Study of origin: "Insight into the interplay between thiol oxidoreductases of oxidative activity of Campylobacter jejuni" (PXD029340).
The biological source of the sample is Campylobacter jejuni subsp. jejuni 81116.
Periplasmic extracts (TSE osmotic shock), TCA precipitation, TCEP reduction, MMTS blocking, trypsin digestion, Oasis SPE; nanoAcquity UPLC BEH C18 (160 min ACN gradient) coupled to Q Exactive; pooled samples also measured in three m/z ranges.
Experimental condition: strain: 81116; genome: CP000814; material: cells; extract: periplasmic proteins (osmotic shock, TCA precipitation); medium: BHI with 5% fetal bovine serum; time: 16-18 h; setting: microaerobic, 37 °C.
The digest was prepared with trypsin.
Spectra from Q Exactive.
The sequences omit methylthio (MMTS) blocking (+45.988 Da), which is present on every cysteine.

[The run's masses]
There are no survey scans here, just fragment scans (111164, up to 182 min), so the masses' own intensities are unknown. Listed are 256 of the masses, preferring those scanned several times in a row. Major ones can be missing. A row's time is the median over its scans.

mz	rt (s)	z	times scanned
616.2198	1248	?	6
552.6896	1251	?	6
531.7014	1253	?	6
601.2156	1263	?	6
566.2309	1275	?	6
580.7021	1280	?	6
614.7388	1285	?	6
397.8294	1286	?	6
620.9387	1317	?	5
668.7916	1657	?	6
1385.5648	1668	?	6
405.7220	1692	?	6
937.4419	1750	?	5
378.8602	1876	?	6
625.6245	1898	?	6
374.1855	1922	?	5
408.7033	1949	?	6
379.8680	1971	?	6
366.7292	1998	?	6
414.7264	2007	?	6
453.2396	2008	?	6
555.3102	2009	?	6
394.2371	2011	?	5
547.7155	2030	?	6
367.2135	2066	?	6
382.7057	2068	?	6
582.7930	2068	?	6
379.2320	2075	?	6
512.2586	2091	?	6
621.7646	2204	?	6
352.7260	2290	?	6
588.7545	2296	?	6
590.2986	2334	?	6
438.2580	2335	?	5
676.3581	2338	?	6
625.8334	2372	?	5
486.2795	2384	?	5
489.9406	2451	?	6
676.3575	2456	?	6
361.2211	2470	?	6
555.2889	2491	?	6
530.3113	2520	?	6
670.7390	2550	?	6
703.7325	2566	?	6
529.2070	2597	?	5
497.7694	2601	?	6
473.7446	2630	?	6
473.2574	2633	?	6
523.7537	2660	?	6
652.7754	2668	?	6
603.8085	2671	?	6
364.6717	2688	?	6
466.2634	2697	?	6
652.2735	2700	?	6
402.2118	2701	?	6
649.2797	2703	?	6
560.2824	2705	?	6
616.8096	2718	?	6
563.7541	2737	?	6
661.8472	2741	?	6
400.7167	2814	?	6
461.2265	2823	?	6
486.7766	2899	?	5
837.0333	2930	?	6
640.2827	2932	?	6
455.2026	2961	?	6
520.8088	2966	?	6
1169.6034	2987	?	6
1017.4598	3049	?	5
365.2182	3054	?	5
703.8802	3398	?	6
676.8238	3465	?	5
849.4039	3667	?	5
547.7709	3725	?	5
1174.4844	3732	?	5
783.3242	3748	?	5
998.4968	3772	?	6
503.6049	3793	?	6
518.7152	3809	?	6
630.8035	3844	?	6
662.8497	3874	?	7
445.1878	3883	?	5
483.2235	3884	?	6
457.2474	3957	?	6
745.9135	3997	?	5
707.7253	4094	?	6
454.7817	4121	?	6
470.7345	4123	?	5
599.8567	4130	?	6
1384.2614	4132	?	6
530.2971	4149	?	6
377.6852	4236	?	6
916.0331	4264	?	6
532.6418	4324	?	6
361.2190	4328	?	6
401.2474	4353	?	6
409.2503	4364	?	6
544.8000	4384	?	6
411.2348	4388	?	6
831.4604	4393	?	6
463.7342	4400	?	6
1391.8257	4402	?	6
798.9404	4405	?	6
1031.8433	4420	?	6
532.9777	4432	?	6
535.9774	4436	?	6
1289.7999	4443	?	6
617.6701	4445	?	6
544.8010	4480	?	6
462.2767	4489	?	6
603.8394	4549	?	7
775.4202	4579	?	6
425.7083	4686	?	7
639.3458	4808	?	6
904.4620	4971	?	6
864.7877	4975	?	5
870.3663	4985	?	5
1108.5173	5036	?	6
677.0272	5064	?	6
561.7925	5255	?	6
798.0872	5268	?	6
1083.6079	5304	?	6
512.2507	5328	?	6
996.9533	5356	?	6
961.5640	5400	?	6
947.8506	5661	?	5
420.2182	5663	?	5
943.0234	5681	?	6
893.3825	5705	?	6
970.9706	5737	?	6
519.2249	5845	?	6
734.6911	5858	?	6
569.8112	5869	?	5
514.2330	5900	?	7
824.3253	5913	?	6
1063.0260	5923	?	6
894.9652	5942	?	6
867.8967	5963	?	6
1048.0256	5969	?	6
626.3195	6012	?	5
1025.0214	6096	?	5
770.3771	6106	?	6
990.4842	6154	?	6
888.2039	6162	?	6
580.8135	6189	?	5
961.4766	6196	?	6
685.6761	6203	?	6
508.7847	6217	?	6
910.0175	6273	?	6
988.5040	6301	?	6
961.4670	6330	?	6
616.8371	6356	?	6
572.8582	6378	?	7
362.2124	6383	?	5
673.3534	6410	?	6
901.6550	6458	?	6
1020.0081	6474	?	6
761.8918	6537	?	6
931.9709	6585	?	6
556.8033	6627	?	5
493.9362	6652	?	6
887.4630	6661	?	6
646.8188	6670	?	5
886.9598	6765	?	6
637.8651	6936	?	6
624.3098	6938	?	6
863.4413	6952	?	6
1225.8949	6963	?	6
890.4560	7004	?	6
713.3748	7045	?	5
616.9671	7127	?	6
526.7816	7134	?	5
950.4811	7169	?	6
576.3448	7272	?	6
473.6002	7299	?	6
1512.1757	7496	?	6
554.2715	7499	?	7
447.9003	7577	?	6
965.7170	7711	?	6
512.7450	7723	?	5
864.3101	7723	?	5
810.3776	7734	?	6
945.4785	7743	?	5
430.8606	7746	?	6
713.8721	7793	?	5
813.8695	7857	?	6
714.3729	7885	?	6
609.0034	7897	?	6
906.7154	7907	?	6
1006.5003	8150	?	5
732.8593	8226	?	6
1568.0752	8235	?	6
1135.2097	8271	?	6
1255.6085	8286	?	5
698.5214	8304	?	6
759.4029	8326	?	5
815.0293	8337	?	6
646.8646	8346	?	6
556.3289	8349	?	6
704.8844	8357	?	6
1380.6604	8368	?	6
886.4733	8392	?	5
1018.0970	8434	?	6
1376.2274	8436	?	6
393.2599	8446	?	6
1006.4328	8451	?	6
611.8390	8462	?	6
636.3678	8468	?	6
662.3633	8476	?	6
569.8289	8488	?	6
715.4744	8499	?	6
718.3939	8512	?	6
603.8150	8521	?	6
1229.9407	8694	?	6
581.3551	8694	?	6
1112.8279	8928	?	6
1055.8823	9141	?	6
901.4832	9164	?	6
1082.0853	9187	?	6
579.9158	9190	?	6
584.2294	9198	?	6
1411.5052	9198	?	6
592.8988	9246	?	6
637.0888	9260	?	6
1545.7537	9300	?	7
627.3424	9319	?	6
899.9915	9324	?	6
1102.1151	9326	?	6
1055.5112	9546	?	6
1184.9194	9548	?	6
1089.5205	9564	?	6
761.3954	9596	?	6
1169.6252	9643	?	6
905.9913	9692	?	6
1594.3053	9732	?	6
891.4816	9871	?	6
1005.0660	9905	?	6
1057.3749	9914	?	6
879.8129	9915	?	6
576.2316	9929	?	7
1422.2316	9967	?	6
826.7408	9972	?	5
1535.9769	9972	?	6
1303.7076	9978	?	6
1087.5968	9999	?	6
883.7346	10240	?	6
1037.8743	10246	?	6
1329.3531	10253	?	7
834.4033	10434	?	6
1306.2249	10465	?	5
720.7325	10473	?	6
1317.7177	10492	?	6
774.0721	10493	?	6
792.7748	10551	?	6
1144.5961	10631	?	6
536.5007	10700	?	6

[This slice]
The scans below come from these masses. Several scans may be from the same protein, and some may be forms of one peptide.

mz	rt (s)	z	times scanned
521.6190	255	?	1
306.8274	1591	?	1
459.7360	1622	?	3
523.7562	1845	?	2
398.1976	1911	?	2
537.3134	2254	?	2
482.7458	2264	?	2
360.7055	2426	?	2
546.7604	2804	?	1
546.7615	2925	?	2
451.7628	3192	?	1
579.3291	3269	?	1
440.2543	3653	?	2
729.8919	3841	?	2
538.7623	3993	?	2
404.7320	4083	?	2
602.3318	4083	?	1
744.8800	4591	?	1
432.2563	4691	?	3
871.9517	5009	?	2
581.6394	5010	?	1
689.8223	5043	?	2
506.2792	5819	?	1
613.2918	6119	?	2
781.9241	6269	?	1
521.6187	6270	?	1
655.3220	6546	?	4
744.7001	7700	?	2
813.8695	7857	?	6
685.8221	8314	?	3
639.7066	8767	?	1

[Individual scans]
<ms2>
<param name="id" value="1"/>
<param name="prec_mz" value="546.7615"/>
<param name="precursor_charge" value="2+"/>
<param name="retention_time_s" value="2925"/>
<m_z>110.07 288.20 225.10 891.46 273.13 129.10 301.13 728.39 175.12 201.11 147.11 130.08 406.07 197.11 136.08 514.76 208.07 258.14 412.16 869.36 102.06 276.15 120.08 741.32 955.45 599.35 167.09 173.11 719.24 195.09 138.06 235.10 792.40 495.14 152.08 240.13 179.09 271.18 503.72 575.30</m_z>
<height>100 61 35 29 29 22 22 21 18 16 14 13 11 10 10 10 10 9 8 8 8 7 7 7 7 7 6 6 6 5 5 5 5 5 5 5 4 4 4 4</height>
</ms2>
Putative peptide: HYEM(ox)LDLR
Probability correct: 0.99
What each peak is: 175.12 (y1); 288.20 (y2); 792.40 (y6); 955.45 (y7); 301.13 (b2); 271.18 (y2-NH3); 599.35 (y5-CH4SO); 728.39 (y6-CH4SO); 891.46 (y7-CH4SO); 412.16 (b3-H2O); 741.32 (b6-CH4SO); 273.13 (a2); 514.76 (precursor-CH4SO++); 102.06 (immonium E); 110.07 (immonium H); 136.08 (immonium Y)

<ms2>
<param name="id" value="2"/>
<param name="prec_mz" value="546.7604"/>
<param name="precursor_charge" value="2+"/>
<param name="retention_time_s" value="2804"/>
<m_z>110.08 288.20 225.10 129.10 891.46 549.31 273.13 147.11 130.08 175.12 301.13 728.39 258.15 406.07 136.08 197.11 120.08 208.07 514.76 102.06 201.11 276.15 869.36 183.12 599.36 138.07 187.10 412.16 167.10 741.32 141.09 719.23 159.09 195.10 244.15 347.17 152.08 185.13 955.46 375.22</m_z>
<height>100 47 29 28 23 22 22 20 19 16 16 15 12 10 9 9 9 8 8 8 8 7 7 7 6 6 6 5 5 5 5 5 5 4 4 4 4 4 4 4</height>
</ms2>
The same precursor as scan 1, but 2 min earlier. Shared peaks include scan 1's b2, y1, y2 and y7.
Putative peptide: HYEM(ox)LDLR
Probability correct: 0.99
What each peak is: 175.12 (y1); 288.20 (y2); 955.46 (y7); 301.13 (b2); 728.39 (y6-CH4SO); 891.46 (y7-CH4SO); 412.16 (b3-H2O); 741.32 (b6-CH4SO); 273.13 (a2); 514.76 (precursor-CH4SO++); 102.06 (immonium E); 136.08 (immonium Y)

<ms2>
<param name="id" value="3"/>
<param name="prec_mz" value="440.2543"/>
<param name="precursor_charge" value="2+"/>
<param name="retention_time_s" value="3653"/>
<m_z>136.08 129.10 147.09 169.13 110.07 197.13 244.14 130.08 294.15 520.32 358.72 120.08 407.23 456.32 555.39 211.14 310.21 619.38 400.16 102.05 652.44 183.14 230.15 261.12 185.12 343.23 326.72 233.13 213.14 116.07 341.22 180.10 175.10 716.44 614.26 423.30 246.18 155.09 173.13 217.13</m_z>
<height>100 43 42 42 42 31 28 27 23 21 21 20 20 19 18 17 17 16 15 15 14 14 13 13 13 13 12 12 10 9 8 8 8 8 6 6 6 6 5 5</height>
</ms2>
Putative peptide: YPVILM(ox)K
Probability correct: 0.99
What each peak is: 294.15 (y2); 407.23 (y3); 520.32 (y4); 619.38 (y5); 716.44 (y6); 358.72 (y6++); 261.12 (b2); 230.15 (y2-CH4SO); 343.23 (y3-CH4SO); 456.32 (y4-CH4SO); 555.39 (y5-CH4SO); 652.44 (y6-CH4SO); 326.72 (y6-CH4SO++); 233.13 (a2); 310.21 (internal PVI); 423.30 (internal PVIL); 136.08 (immonium Y)

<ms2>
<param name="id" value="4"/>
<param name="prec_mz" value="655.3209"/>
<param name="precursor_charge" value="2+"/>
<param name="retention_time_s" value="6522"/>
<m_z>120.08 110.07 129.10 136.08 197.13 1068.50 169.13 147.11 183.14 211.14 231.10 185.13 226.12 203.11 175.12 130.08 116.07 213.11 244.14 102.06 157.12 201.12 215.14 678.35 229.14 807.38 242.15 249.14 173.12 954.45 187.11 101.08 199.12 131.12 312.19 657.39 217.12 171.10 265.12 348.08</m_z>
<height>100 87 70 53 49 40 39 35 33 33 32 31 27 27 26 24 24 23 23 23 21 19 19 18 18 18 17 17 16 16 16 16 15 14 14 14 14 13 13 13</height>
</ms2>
Putative peptide: IQNFEGICIAR
Probability correct: 0.99
What each peak is: 175.12 (y1); 678.35 (y6); 807.38 (y7); 954.45 (y8); 1068.50 (y9); 242.15 (b2); 120.08 (immonium F)

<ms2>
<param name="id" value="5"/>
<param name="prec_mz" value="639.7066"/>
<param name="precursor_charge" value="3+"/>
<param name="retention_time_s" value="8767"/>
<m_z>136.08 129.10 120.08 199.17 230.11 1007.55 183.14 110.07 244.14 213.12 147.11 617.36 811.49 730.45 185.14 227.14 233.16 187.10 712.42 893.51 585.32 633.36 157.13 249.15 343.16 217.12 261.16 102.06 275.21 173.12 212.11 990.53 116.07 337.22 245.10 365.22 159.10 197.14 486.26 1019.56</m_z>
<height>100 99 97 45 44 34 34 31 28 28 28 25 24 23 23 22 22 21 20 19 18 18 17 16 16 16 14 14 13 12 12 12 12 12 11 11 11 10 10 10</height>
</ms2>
Putative peptide: LIKIEDVVNYIDNLKK
Probability correct: 0.90
What each peak is: 275.21 (y2); 617.36 (y5); 730.45 (y6); 893.51 (y7); 1007.55 (y8); 712.42 (b6); 811.49 (b7); 129.10 (y1-H2O); 990.53 (y8-NH3); 585.32 (b10-H2O++); 343.16 (internal IDN); 486.26 (internal KIED); 102.06 (immonium E); 136.08 (immonium Y)

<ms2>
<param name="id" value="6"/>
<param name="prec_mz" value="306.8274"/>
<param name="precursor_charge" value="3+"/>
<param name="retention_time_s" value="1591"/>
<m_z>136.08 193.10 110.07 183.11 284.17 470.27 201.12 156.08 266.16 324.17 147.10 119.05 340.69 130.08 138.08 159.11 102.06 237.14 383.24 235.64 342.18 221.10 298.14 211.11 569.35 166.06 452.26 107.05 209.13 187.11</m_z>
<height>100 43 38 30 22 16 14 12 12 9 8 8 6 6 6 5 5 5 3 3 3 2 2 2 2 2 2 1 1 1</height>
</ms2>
Putative peptide: GYEVSVHK
Probability correct: 0.98
What each peak is: 284.17 (y2); 383.24 (y3); 470.27 (y4); 235.64 (y4++); 130.08 (y1-NH3); 266.16 (y2-H2O); 452.26 (y4-H2O); 340.69 (y6-H2O++); 193.10 (a2); 187.11 (internal VS); 237.14 (internal VH); 324.17 (internal SVH); 102.06 (immonium E); 110.07 (immonium H); 136.08 (immonium Y)

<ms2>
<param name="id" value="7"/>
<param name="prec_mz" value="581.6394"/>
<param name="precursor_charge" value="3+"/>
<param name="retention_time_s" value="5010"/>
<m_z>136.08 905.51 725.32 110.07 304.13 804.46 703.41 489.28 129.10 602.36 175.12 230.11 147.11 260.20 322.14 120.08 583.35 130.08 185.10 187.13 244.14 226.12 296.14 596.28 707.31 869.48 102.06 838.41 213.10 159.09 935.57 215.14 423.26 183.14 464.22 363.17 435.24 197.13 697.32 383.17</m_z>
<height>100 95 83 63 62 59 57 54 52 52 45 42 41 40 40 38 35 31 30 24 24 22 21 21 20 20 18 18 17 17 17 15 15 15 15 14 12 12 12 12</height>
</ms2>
Putative peptide: TGHSVNEITTTINSIR
Probability correct: 0.99
What each peak is: 489.28 (y4); 602.36 (y5); 703.41 (y6); 804.46 (y7); 905.51 (y8); 296.14 (b3); 383.17 (b4); 596.28 (b6); 725.32 (b7); 363.17 (b7++); 838.41 (b8); 464.22 (b5-H2O); 707.31 (b7-H2O); 697.32 (a7); 102.06 (immonium E); 110.07 (immonium H)

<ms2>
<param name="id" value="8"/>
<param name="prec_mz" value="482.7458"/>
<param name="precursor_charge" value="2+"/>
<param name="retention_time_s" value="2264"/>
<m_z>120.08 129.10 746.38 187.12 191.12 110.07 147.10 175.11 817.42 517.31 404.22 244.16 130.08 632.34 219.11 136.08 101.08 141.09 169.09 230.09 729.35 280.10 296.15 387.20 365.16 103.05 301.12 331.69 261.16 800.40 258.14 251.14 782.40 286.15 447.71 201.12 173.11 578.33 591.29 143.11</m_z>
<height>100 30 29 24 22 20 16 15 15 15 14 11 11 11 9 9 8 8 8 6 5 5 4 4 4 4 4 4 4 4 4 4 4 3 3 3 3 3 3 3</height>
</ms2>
Putative peptide: FANDITQR
Probability correct: 0.99
What each peak is: 404.22 (y3); 517.31 (y4); 632.34 (y5); 746.38 (y6); 817.42 (y7); 219.11 (b2); 286.15 (y2-NH3); 387.20 (y3-NH3); 729.35 (y6-NH3); 800.40 (y7-NH3); 191.12 (a2); 301.12 (internal AND); 120.08 (immonium F)

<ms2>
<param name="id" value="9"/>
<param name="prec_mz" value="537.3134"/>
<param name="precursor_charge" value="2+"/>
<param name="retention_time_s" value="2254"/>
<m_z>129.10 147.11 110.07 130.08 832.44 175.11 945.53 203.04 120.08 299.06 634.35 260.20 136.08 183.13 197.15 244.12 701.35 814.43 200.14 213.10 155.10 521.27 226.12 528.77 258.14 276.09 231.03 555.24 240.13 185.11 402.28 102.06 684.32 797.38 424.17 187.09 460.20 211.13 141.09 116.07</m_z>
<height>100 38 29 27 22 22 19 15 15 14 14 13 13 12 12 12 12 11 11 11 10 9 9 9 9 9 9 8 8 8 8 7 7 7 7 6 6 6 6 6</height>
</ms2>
Putative peptide: KLEENSIIK
Probability correct: 0.45
Competing matches: KIEENSIIK - 0.45
Mass alone cannot separate the I and L versions.
What each peak is for the first candidate: 260.20 (y2); 832.44 (y7); 945.53 (y8); 701.35 (b6); 814.43 (b7); 129.10 (y1-H2O); 684.32 (b6-NH3); 102.06 (immonium E)

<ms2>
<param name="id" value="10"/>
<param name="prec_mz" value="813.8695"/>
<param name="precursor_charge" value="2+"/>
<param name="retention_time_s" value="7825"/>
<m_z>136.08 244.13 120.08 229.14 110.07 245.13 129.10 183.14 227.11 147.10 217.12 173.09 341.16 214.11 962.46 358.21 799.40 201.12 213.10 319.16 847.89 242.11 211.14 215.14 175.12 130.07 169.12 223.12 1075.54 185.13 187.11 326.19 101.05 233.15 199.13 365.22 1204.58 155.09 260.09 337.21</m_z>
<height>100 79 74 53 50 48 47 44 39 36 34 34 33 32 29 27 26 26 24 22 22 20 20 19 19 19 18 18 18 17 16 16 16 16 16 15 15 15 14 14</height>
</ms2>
Putative peptide: DGSYELYGYFIGDK
Probability correct: 0.90
What each peak is: 319.16 (y3); 799.40 (y7); 962.46 (y8); 1075.54 (y9); 1204.58 (y10); 244.13 (y2-H2O); 120.08 (immonium F); 136.08 (immonium Y)

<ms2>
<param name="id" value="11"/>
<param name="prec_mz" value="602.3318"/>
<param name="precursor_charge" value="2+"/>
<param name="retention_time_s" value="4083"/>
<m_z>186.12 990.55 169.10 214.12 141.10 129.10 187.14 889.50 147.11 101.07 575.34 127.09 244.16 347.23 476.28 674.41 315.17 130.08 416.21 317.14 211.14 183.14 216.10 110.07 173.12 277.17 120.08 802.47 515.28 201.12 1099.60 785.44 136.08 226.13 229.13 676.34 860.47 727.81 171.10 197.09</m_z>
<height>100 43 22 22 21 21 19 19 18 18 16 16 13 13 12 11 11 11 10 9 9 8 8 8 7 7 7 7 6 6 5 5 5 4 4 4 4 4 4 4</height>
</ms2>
Putative peptide: NVTSQVVESIK
Probability correct: 0.99
What each peak is: 147.11 (y1); 347.23 (y3); 575.34 (y5); 674.41 (y6); 802.47 (y7); 889.50 (y8); 990.55 (y9); 214.12 (b2); 315.17 (b3); 130.08 (y1-NH3); 785.44 (y7-NH3); 197.09 (b2-NH3); 186.12 (a2); 216.10 (internal SQ); 317.14 (internal TSQ); 416.21 (internal VTSQ); 101.07 (immonium Q)

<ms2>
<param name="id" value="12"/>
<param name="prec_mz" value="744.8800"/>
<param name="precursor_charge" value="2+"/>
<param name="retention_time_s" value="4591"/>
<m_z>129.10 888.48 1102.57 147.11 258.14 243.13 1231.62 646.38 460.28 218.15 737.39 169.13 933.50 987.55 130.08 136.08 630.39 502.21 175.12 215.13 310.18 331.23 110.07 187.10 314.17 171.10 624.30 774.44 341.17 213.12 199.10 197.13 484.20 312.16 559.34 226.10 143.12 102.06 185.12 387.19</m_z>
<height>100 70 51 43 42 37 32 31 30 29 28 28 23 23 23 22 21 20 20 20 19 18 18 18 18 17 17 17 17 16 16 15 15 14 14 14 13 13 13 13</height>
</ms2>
Putative peptide: SGLEDVNQSVELAK
Probability correct: 0.99
What each peak is: 147.11 (y1); 218.15 (y2); 331.23 (y3); 460.28 (y4); 646.38 (y6); 774.44 (y7); 888.48 (y8); 987.55 (y9); 1102.57 (y10); 1231.62 (y11); 258.14 (b3); 387.19 (b4); 502.21 (b5); 129.10 (y1-H2O); 484.20 (b5-H2O); 102.06 (immonium E)

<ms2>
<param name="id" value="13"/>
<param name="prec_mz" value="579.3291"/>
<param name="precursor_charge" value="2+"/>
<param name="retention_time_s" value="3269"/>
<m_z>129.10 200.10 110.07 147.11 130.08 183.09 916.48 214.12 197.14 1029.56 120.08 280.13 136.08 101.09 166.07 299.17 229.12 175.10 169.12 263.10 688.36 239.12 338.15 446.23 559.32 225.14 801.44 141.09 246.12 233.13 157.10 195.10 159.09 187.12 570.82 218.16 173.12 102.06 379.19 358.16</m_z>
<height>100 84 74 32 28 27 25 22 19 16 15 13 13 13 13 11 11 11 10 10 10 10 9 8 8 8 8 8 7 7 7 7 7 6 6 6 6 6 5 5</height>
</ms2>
Putative peptide: KLDIELNNAK
Probability correct: 0.99
What each peak is: 147.11 (y1); 446.23 (y4); 559.32 (y5); 688.36 (y6); 801.44 (y7); 916.48 (y8); 1029.56 (y9); 129.10 (y1-H2O); 570.82 (precursor-NH3++); 102.06 (immonium E)

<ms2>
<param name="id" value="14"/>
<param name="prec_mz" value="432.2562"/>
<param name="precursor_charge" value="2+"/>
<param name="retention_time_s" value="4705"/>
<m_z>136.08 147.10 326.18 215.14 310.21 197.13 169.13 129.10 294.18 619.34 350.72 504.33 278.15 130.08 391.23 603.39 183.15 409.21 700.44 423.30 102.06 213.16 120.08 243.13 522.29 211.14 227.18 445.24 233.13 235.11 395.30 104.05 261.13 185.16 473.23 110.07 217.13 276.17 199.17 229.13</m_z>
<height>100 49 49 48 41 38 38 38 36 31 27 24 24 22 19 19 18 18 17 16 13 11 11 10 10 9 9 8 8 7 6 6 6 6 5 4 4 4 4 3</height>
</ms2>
Relative to scan 3, the neutral mass is about 16.00 Da lighter. Recurring here: scan 3's b2. Shifted by that mass: scan 3's y2 to 278.15, y3 to 391.23, y4 to 504.33, y5 to 603.39, y6 to 700.44.
Putative peptide: YPVILMK
Probability correct: 0.98
What each peak is: 278.15 (y2); 391.23 (y3); 504.33 (y4); 603.39 (y5); 700.44 (y6); 350.72 (y6++); 261.13 (b2); 129.10 (y1-H2O); 130.08 (y1-NH3); 233.13 (a2); 423.30 (internal PVIL); 104.05 (immonium M); 136.08 (immonium Y)

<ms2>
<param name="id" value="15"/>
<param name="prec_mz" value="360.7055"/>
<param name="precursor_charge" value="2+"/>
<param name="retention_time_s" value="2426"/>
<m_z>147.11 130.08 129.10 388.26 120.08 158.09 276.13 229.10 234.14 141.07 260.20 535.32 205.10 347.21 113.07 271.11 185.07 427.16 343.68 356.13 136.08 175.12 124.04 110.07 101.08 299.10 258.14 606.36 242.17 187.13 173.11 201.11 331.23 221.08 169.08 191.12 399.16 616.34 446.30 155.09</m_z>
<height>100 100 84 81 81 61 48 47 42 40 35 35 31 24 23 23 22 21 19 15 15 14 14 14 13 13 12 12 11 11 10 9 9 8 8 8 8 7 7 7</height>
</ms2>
Putative peptide: NAFGAIK
Probability correct: 0.99
What each peak is: 147.11 (y1); 260.20 (y2); 388.26 (y4); 535.32 (y5); 606.36 (y6); 158.09 (a2); 276.13 (internal AFG); 120.08 (immonium F)

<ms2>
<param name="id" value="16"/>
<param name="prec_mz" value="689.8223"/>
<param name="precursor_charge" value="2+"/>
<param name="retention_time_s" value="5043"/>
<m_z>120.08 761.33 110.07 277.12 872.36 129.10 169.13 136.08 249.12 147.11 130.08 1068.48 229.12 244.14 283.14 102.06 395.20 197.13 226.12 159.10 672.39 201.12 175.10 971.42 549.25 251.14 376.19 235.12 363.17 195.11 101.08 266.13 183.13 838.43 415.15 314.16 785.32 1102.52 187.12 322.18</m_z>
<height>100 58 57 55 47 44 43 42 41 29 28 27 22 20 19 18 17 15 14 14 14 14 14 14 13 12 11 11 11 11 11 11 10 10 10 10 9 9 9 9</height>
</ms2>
Putative peptide: FEVEIPDSDAEK
Probability correct: 0.90
What each peak is: 147.11 (y1); 549.25 (y5); 761.33 (y7); 1102.52 (y10); 277.12 (b2); 376.19 (b3); 249.12 (a2); 415.15 (internal PDSD); 102.06 (immonium E); 120.08 (immonium F)

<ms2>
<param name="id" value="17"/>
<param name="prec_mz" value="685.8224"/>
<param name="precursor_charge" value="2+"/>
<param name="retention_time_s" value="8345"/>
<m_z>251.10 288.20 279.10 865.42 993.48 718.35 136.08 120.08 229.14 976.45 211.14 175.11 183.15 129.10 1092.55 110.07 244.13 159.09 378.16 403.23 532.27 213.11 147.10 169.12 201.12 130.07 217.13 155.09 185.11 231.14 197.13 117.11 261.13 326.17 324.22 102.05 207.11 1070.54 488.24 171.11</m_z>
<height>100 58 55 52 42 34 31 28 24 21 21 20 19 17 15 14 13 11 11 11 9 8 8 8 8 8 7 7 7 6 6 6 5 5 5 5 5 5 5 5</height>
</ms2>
Putative peptide: DYVQFWEDLR
Probability correct: 0.99
What each peak is: 288.20 (y2); 403.23 (y3); 532.27 (y4); 718.35 (y5); 865.42 (y6); 993.48 (y7); 1092.55 (y8); 279.10 (b2); 378.16 (b3); 976.45 (y7-NH3); 488.24 (y7-H2O++); 251.10 (a2); 102.05 (immonium E); 120.08 (immonium F); 136.08 (immonium Y); 159.09 (immonium W)

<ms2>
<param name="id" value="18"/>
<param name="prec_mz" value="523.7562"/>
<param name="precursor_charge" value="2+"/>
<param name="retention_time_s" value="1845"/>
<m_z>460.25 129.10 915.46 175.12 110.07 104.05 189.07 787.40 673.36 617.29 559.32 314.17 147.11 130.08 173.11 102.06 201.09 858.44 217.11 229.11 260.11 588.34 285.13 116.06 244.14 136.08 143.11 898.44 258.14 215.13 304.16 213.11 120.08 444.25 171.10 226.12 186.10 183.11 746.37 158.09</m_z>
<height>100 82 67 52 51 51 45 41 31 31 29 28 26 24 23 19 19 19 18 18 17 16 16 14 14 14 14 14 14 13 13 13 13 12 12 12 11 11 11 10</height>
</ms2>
Putative peptide: MGANNVGVER
Probability correct: 0.99
What each peak is: 175.12 (y1); 304.16 (y2); 460.25 (y4); 559.32 (y5); 673.36 (y6); 787.40 (y7); 858.44 (y8); 915.46 (y9); 189.07 (b2); 260.11 (b3); 158.09 (y1-NH3); 898.44 (y9-NH3); 102.06 (immonium E); 104.05 (immonium M)

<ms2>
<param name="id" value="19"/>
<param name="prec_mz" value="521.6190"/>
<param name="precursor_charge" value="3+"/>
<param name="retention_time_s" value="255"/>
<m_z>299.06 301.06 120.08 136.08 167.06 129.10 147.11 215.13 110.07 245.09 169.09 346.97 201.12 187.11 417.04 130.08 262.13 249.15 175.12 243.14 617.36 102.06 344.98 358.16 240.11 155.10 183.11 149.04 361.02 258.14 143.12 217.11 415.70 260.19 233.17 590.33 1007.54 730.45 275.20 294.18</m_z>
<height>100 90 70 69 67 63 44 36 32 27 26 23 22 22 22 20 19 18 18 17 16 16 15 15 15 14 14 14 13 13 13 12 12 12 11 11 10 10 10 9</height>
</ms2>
Relative to scan 5, this peptide measures about 354.26 Da lighter. The peaks in common include scan 5's y5, y6 and y8. Moved by the same mass: scan 5's b6 to 358.16 (b3 here).
Putative peptide: IEDVVNYIDNLKK
Probability correct: 0.99
What each peak is: 147.11 (y1); 617.36 (y5); 730.45 (y6); 1007.54 (y8); 243.14 (b2); 358.16 (b3); 129.10 (y1-H2O); 102.06 (immonium E); 136.08 (immonium Y)

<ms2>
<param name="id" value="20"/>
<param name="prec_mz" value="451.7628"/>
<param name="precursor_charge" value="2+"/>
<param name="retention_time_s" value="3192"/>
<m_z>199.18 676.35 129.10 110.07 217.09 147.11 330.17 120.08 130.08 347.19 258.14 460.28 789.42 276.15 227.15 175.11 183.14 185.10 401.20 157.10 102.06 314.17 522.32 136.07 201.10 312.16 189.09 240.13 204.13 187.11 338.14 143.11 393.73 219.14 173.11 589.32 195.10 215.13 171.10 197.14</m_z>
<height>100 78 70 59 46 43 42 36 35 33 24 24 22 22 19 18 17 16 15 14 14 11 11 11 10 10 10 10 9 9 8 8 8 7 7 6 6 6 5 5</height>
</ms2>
Putative peptide: LISELAEK
Probability correct: 0.99
What each peak is: 147.11 (y1); 276.15 (y2); 347.19 (y3); 460.28 (y4); 589.32 (y5); 676.35 (y6); 258.14 (y2-H2O); 330.17 (y3-NH3); 401.20 (internal SELA); 102.06 (immonium E)

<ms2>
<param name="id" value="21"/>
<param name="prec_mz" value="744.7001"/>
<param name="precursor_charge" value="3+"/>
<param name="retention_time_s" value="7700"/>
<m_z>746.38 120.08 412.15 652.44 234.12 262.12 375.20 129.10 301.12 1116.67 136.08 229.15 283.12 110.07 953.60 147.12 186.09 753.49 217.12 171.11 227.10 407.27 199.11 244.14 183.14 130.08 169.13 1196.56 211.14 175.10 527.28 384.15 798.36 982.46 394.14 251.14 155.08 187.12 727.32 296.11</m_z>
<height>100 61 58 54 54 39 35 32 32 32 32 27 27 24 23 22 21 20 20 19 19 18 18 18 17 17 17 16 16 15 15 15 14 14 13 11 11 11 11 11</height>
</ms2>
Putative peptide: IGVGPSSSHTLGPMLAGNLFCK
Probability correct: 0.60
What each peak is: 296.11 (y2); 727.32 (y6); 798.36 (y7); 1196.56 (y11); 171.11 (b2); 110.07 (immonium H); 120.08 (immonium F)

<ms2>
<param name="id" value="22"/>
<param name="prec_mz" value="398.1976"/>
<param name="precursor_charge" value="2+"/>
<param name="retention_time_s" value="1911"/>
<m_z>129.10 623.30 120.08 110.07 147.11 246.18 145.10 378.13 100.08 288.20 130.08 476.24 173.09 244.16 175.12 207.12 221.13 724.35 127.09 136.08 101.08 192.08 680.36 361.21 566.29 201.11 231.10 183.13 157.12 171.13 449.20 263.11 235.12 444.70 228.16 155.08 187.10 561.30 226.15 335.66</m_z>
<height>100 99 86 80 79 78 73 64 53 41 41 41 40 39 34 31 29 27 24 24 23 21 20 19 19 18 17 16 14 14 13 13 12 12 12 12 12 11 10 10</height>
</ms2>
Putative peptide: ATFDDVK
Probability correct: 0.99
What each peak is: 147.11 (y1); 246.18 (y2); 361.21 (y3); 476.24 (y4); 623.30 (y5); 724.35 (y6); 173.09 (b2); 155.08 (b2-H2O); 145.10 (a2); 378.13 (internal FDD); 120.08 (immonium F)

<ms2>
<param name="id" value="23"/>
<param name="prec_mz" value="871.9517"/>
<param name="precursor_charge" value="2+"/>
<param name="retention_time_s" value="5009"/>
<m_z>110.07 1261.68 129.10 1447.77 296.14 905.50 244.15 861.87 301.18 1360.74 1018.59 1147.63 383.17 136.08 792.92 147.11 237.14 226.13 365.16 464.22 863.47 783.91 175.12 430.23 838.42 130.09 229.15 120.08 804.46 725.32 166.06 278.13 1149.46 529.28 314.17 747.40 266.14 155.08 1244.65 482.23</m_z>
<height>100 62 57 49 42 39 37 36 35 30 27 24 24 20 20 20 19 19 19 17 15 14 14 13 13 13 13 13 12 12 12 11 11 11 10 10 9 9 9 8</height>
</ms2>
The same neutral mass as scan 7, at another charge and at about the same time. Shared peaks include that scan's b3, b4, b7, y7 and y8.
Putative peptide: TGHSVNEITTTINSIR
Probability correct: 0.99
What each peak is: 175.12 (y1); 804.46 (y7); 905.50 (y8); 1018.59 (y9); 1147.63 (y10); 1261.68 (y11); 1360.74 (y12); 1447.77 (y13); 792.92 (y14++); 296.14 (b3); 383.17 (b4); 482.23 (b5); 725.32 (b7); 1244.65 (y11-NH3); 783.91 (y14-H2O++); 365.16 (b4-H2O); 464.22 (b5-H2O); 110.07 (immonium H)

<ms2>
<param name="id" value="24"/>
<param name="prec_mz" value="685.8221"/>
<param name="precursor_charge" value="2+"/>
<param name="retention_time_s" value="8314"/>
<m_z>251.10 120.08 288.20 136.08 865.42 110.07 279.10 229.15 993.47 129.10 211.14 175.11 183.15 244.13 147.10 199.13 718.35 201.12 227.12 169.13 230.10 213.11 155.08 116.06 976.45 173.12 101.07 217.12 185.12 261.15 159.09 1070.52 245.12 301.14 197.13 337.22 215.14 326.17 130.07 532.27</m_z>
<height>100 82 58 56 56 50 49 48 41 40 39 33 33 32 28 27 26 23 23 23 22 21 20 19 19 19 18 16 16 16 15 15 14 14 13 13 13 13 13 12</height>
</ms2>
The same precursor as scan 17. Shared peaks include scan 17's b2, y2, y4, y5, y6 and y7.
Putative peptide: DYVQFWEDLR
Probability correct: 0.99
What each peak is: 288.20 (y2); 532.27 (y4); 718.35 (y5); 865.42 (y6); 993.47 (y7); 279.10 (b2); 976.45 (y7-NH3); 251.10 (a2); 101.07 (immonium Q); 120.08 (immonium F); 136.08 (immonium Y); 159.09 (immonium W)

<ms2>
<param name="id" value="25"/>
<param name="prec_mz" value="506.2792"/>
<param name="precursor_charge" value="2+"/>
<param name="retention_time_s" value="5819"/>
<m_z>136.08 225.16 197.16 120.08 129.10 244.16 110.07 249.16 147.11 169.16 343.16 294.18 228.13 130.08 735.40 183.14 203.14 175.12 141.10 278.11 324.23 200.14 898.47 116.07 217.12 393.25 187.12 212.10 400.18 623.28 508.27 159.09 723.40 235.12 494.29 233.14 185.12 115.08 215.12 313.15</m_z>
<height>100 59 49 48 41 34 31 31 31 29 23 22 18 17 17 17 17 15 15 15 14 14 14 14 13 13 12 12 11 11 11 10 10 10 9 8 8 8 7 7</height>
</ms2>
Putative peptide: IYNIDVFK
Probability correct: 0.99
What each peak is: 294.18 (y2); 393.25 (y3); 508.27 (y4); 735.40 (y6); 898.47 (y7); 249.16 (a2); 343.16 (internal NID); 120.08 (immonium F); 136.08 (immonium Y)

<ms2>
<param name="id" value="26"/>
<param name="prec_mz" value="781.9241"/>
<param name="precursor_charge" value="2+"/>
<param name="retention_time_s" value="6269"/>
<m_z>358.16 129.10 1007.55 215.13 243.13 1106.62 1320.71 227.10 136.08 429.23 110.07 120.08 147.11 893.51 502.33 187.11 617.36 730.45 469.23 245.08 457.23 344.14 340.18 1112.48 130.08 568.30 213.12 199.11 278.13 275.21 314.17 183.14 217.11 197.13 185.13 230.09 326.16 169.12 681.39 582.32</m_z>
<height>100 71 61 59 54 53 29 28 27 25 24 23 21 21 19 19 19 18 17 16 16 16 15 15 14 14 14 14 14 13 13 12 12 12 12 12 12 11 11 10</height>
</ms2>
Same neutral mass as scan 19, at another charge, but 100 min later. Recurring here: scan 19's b2, b3, y5, y6 and y8.
Putative peptide: IEDVVNYIDNLKK
Probability correct: 0.99
What each peak is: 275.21 (y2); 502.33 (y4); 617.36 (y5); 730.45 (y6); 893.51 (y7); 1007.55 (y8); 1106.62 (y9); 1320.71 (y11); 243.13 (b2); 358.16 (b3); 457.23 (b4); 129.10 (y1-H2O); 429.23 (a4); 245.08 (internal ED); 344.14 (internal EDV); 136.08 (immonium Y)

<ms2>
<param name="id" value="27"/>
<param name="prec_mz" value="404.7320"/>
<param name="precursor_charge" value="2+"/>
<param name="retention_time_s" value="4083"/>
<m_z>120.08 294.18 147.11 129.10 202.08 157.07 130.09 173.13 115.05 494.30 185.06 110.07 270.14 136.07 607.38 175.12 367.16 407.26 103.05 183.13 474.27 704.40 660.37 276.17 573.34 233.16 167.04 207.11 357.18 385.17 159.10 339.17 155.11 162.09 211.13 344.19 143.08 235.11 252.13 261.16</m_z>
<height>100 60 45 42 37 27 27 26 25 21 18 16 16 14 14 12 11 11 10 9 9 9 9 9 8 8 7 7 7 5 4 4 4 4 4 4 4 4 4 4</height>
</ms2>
Putative peptide: SNLSIFK
Probability correct: 0.99
What each peak is: 147.11 (y1); 294.18 (y2); 407.26 (y3); 494.30 (y4); 607.38 (y5); 202.08 (b2); 130.09 (y1-NH3); 704.40 (y6-NH3); 385.17 (b4-NH3); 233.16 (internal IF-CO); 261.16 (internal IF); 120.08 (immonium F)

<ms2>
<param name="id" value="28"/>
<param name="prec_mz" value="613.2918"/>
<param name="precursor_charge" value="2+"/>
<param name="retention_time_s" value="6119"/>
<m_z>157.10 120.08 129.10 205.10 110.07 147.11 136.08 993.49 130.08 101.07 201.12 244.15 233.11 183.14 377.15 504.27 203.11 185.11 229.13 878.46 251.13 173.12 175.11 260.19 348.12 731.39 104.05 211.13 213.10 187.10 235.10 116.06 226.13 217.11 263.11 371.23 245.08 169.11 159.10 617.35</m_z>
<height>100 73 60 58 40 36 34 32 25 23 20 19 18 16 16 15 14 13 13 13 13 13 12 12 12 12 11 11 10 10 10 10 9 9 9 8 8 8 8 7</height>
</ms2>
Putative peptide: TMDFNIDEIK
Probability correct: 0.99
What each peak is: 260.19 (y2); 504.27 (y4); 617.35 (y5); 731.39 (y6); 878.46 (y7); 993.49 (y8); 348.12 (b3); 371.23 (y3-H2O); 205.10 (a2); 104.05 (immonium M); 120.08 (immonium F)

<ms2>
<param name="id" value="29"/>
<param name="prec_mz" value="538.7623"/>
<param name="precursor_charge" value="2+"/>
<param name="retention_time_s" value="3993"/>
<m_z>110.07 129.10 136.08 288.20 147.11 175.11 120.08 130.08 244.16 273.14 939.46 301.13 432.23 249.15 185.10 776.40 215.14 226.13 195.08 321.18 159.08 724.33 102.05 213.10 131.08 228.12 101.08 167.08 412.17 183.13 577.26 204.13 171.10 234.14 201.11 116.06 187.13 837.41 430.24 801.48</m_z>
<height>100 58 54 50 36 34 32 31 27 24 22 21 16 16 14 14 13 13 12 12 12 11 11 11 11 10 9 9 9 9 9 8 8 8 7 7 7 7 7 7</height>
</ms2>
Compared with scan 2, this peptide measures about 16.00 Da lighter. Recurring here: that scan's b2 and y2. Moved by the same mass: scan 2's y7 to 939.46.
Putative peptide: HYEMLDLR
Probability correct: 0.90
What each peak is: 288.20 (y2); 776.40 (y6); 939.46 (y7); 301.13 (b2); 273.14 (a2); 102.05 (immonium E); 110.07 (immonium H); 136.08 (immonium Y)

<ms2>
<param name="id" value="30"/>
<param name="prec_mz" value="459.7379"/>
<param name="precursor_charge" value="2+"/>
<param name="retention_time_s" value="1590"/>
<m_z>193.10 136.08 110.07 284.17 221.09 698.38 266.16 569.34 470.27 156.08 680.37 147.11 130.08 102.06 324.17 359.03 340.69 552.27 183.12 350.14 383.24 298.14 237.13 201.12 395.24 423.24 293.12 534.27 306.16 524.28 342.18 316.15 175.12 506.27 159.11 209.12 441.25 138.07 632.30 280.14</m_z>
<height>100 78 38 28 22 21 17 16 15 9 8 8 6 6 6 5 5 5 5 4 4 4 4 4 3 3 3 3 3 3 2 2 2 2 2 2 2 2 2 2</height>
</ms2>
The same neutral mass as scan 6, in a different charge state and at about the same time. The peaks in common include that scan's y2, y3 and y4.
Putative peptide: GYEVSVHK
Probability correct: 0.99
What each peak is: 284.17 (y2); 383.24 (y3); 470.27 (y4); 569.34 (y5); 698.38 (y6); 221.09 (b2); 680.37 (y6-H2O); 340.69 (y6-H2O++); 193.10 (a2); 237.13 (internal VH); 293.12 (internal YE); 298.14 (internal EVS-H2O); 306.16 (internal SVH-H2O); 316.15 (internal EVS); 324.17 (internal SVH); 423.24 (internal VSVH); 102.06 (immonium E); 110.07 (immonium H); 136.08 (immonium Y)

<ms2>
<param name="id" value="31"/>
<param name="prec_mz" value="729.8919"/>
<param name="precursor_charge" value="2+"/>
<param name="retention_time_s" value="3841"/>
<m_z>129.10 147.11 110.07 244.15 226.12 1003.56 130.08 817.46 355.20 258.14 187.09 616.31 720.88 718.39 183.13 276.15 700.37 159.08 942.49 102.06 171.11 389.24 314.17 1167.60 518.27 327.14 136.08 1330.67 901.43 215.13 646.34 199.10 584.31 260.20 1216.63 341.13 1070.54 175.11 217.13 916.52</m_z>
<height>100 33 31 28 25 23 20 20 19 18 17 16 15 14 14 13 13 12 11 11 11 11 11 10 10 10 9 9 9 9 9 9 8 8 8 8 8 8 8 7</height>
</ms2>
Putative peptide: KNNTEIIEQLEK
Probability correct: 0.99
What each peak is: 147.11 (y1); 276.15 (y2); 389.24 (y3); 646.34 (y5); 1216.63 (y10); 1330.67 (y11); 700.37 (b6); 942.49 (b8); 1070.54 (b9); 129.10 (y1-H2O); 226.12 (b2-NH3); 720.88 (precursor-H2O++)

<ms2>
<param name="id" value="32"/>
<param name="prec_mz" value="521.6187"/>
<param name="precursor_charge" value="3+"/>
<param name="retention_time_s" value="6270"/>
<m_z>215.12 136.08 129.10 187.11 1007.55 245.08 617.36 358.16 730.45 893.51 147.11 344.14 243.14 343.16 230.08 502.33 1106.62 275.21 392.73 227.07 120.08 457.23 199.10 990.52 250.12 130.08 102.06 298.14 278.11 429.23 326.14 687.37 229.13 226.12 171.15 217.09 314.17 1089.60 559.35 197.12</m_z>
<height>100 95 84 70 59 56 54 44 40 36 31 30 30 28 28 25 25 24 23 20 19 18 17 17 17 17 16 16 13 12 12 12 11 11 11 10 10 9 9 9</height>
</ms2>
Same neutral mass as scan 26, in a different charge state and at about the same time. Shared peaks include scan 26's b4, y2, y4, y5, y6, y7, y8 and y9.
Putative peptide: IEDVVNYIDNLKK
Probability correct: 0.99
What each peak is: 147.11 (y1); 275.21 (y2); 502.33 (y4); 617.36 (y5); 730.45 (y6); 893.51 (y7); 1007.55 (y8); 1106.62 (y9); 243.14 (b2); 358.16 (b3); 457.23 (b4); 129.10 (y1-H2O); 990.52 (y8-NH3); 1089.60 (y9-NH3); 429.23 (a4); 230.08 (internal DN); 245.08 (internal ED); 278.11 (internal NY); 343.16 (internal IDN); 102.06 (immonium E); 136.08 (immonium Y)

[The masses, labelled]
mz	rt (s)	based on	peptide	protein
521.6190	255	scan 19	IEDVVNYIDNLKK	acpP
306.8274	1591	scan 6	GYEVSVHK	DUF411 domain-containing protein (A0A5Y9BSW6)
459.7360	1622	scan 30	GYEVSVHK	DUF411 domain-containing protein (A0A5Y9BSW6)
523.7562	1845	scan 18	MGANNVGVER	rplS
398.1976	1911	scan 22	ATFDDVK	acpP
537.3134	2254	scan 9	KLEENSIIK (I or L uncertain)	WD40 repeat domain-containing protein (A0A5T1D1G1)
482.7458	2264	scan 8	FANDITQR	PAS domain-containing protein (A0A5T1VW82)
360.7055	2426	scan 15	NAFGAIK	L-serine dehydratase (A0A5T0LTK6)
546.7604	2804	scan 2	HYEM(ox)LDLR	PAS domain-containing protein (A0A5T1VW82)
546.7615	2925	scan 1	HYEM(ox)LDLR	PAS domain-containing protein (A0A5T1VW82)
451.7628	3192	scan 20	LISELAEK	PAS domain-containing protein (A0A5T1VW82)
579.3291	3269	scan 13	KLDIELNNAK	L-serine dehydratase (A0A5T0LTK6)
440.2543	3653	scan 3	YPVILM(ox)K	DUF411 domain-containing protein (A0A5Y9BSW6)
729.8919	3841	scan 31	KNNTEIIEQLEK	PAS domain-containing protein (A0A5T1VW82)
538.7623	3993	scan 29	HYEMLDLR	PAS domain-containing protein (A0A5T1VW82)
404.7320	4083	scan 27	SNLSIFK	L-serine dehydratase (A0A5T0LTK6)
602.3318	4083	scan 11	NVTSQVVESIK	PAS domain-containing protein (A0A5T1VW82)
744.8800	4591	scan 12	SGLEDVNQSVELAK	PAS domain-containing protein (A0A5T1VW82)
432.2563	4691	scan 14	YPVILMK	DUF411 domain-containing protein (A0A5Y9BSW6)
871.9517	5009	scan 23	TGHSVNEITTTINSIR	PAS domain-containing protein (A0A5T1VW82)
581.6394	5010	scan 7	TGHSVNEITTTINSIR	PAS domain-containing protein (A0A5T1VW82)
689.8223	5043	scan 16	FEVEIPDSDAEK	acpP
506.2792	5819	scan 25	IYNIDVFK	WD40 repeat domain-containing protein (A0A5T1D1G1)
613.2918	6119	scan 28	TMDFNIDEIK	PAS domain-containing protein (A0A5T1VW82)
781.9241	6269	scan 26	IEDVVNYIDNLKK	acpP
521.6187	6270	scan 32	IEDVVNYIDNLKK	acpP
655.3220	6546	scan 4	IQNFEGICIAR	rplS
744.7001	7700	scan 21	IGVGPSSSHTLGPMLAGNLFCK (uncertain)	L-serine dehydratase (A0A5T0LTK6), if the peptide is right
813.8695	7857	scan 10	DGSYELYGYFIGDK	DUF411 domain-containing protein (A0A5Y9BSW6)
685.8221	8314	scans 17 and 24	DYVQFWEDLR	PAS domain-containing protein (A0A5T1VW82)
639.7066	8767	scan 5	LIKIEDVVNYIDNLKK	acpP

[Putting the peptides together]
- Scans 1, 2, 7, 8, 11, 12, 17, 20, 23, 24, 28, 29 and 31: 9 peptides of PAS domain-containing protein (DT951_00110, A0A5T1VW82). These scans cover residues 6-17, 130-145, 176-185, 202-211, 269-276 and 368-408 of its 429 residues.
- Scans 3, 6, 10, 14 and 30: 3 peptides of DUF411 domain-containing protein (FZL57_04725, A0A5Y9BSW6). These scans cover residues 42-49, 122-128 and 130-143 of its 145 residues.
- Scans 4 and 18: 2 peptides of Large ribosomal subunit protein bL19 (rplS, A8FLE3). These scans cover residues 42-52 and 66-75 of its 118 residues.
- Scans 5, 16, 19, 22, 26 and 32: 4 peptides of Acyl carrier protein (acpP, A8FKM8). These scans cover residues 2-8 and 50-77 of its 77 residues.
- Scans 9 and 25: 2 peptides of WD40 repeat domain-containing protein (E7R33_07750, A0A5T1D1G1). These scans cover residues 75-82 and 109-117 of its 304 residues.
- Scans 13, 15 and 27: 3 peptides of L-serine dehydratase (A4284_03010, A0A5T0LTK6). These scans cover residues 2-8, 170-179 and 397-403 of its 456 residues. Scan 21 may belong here too.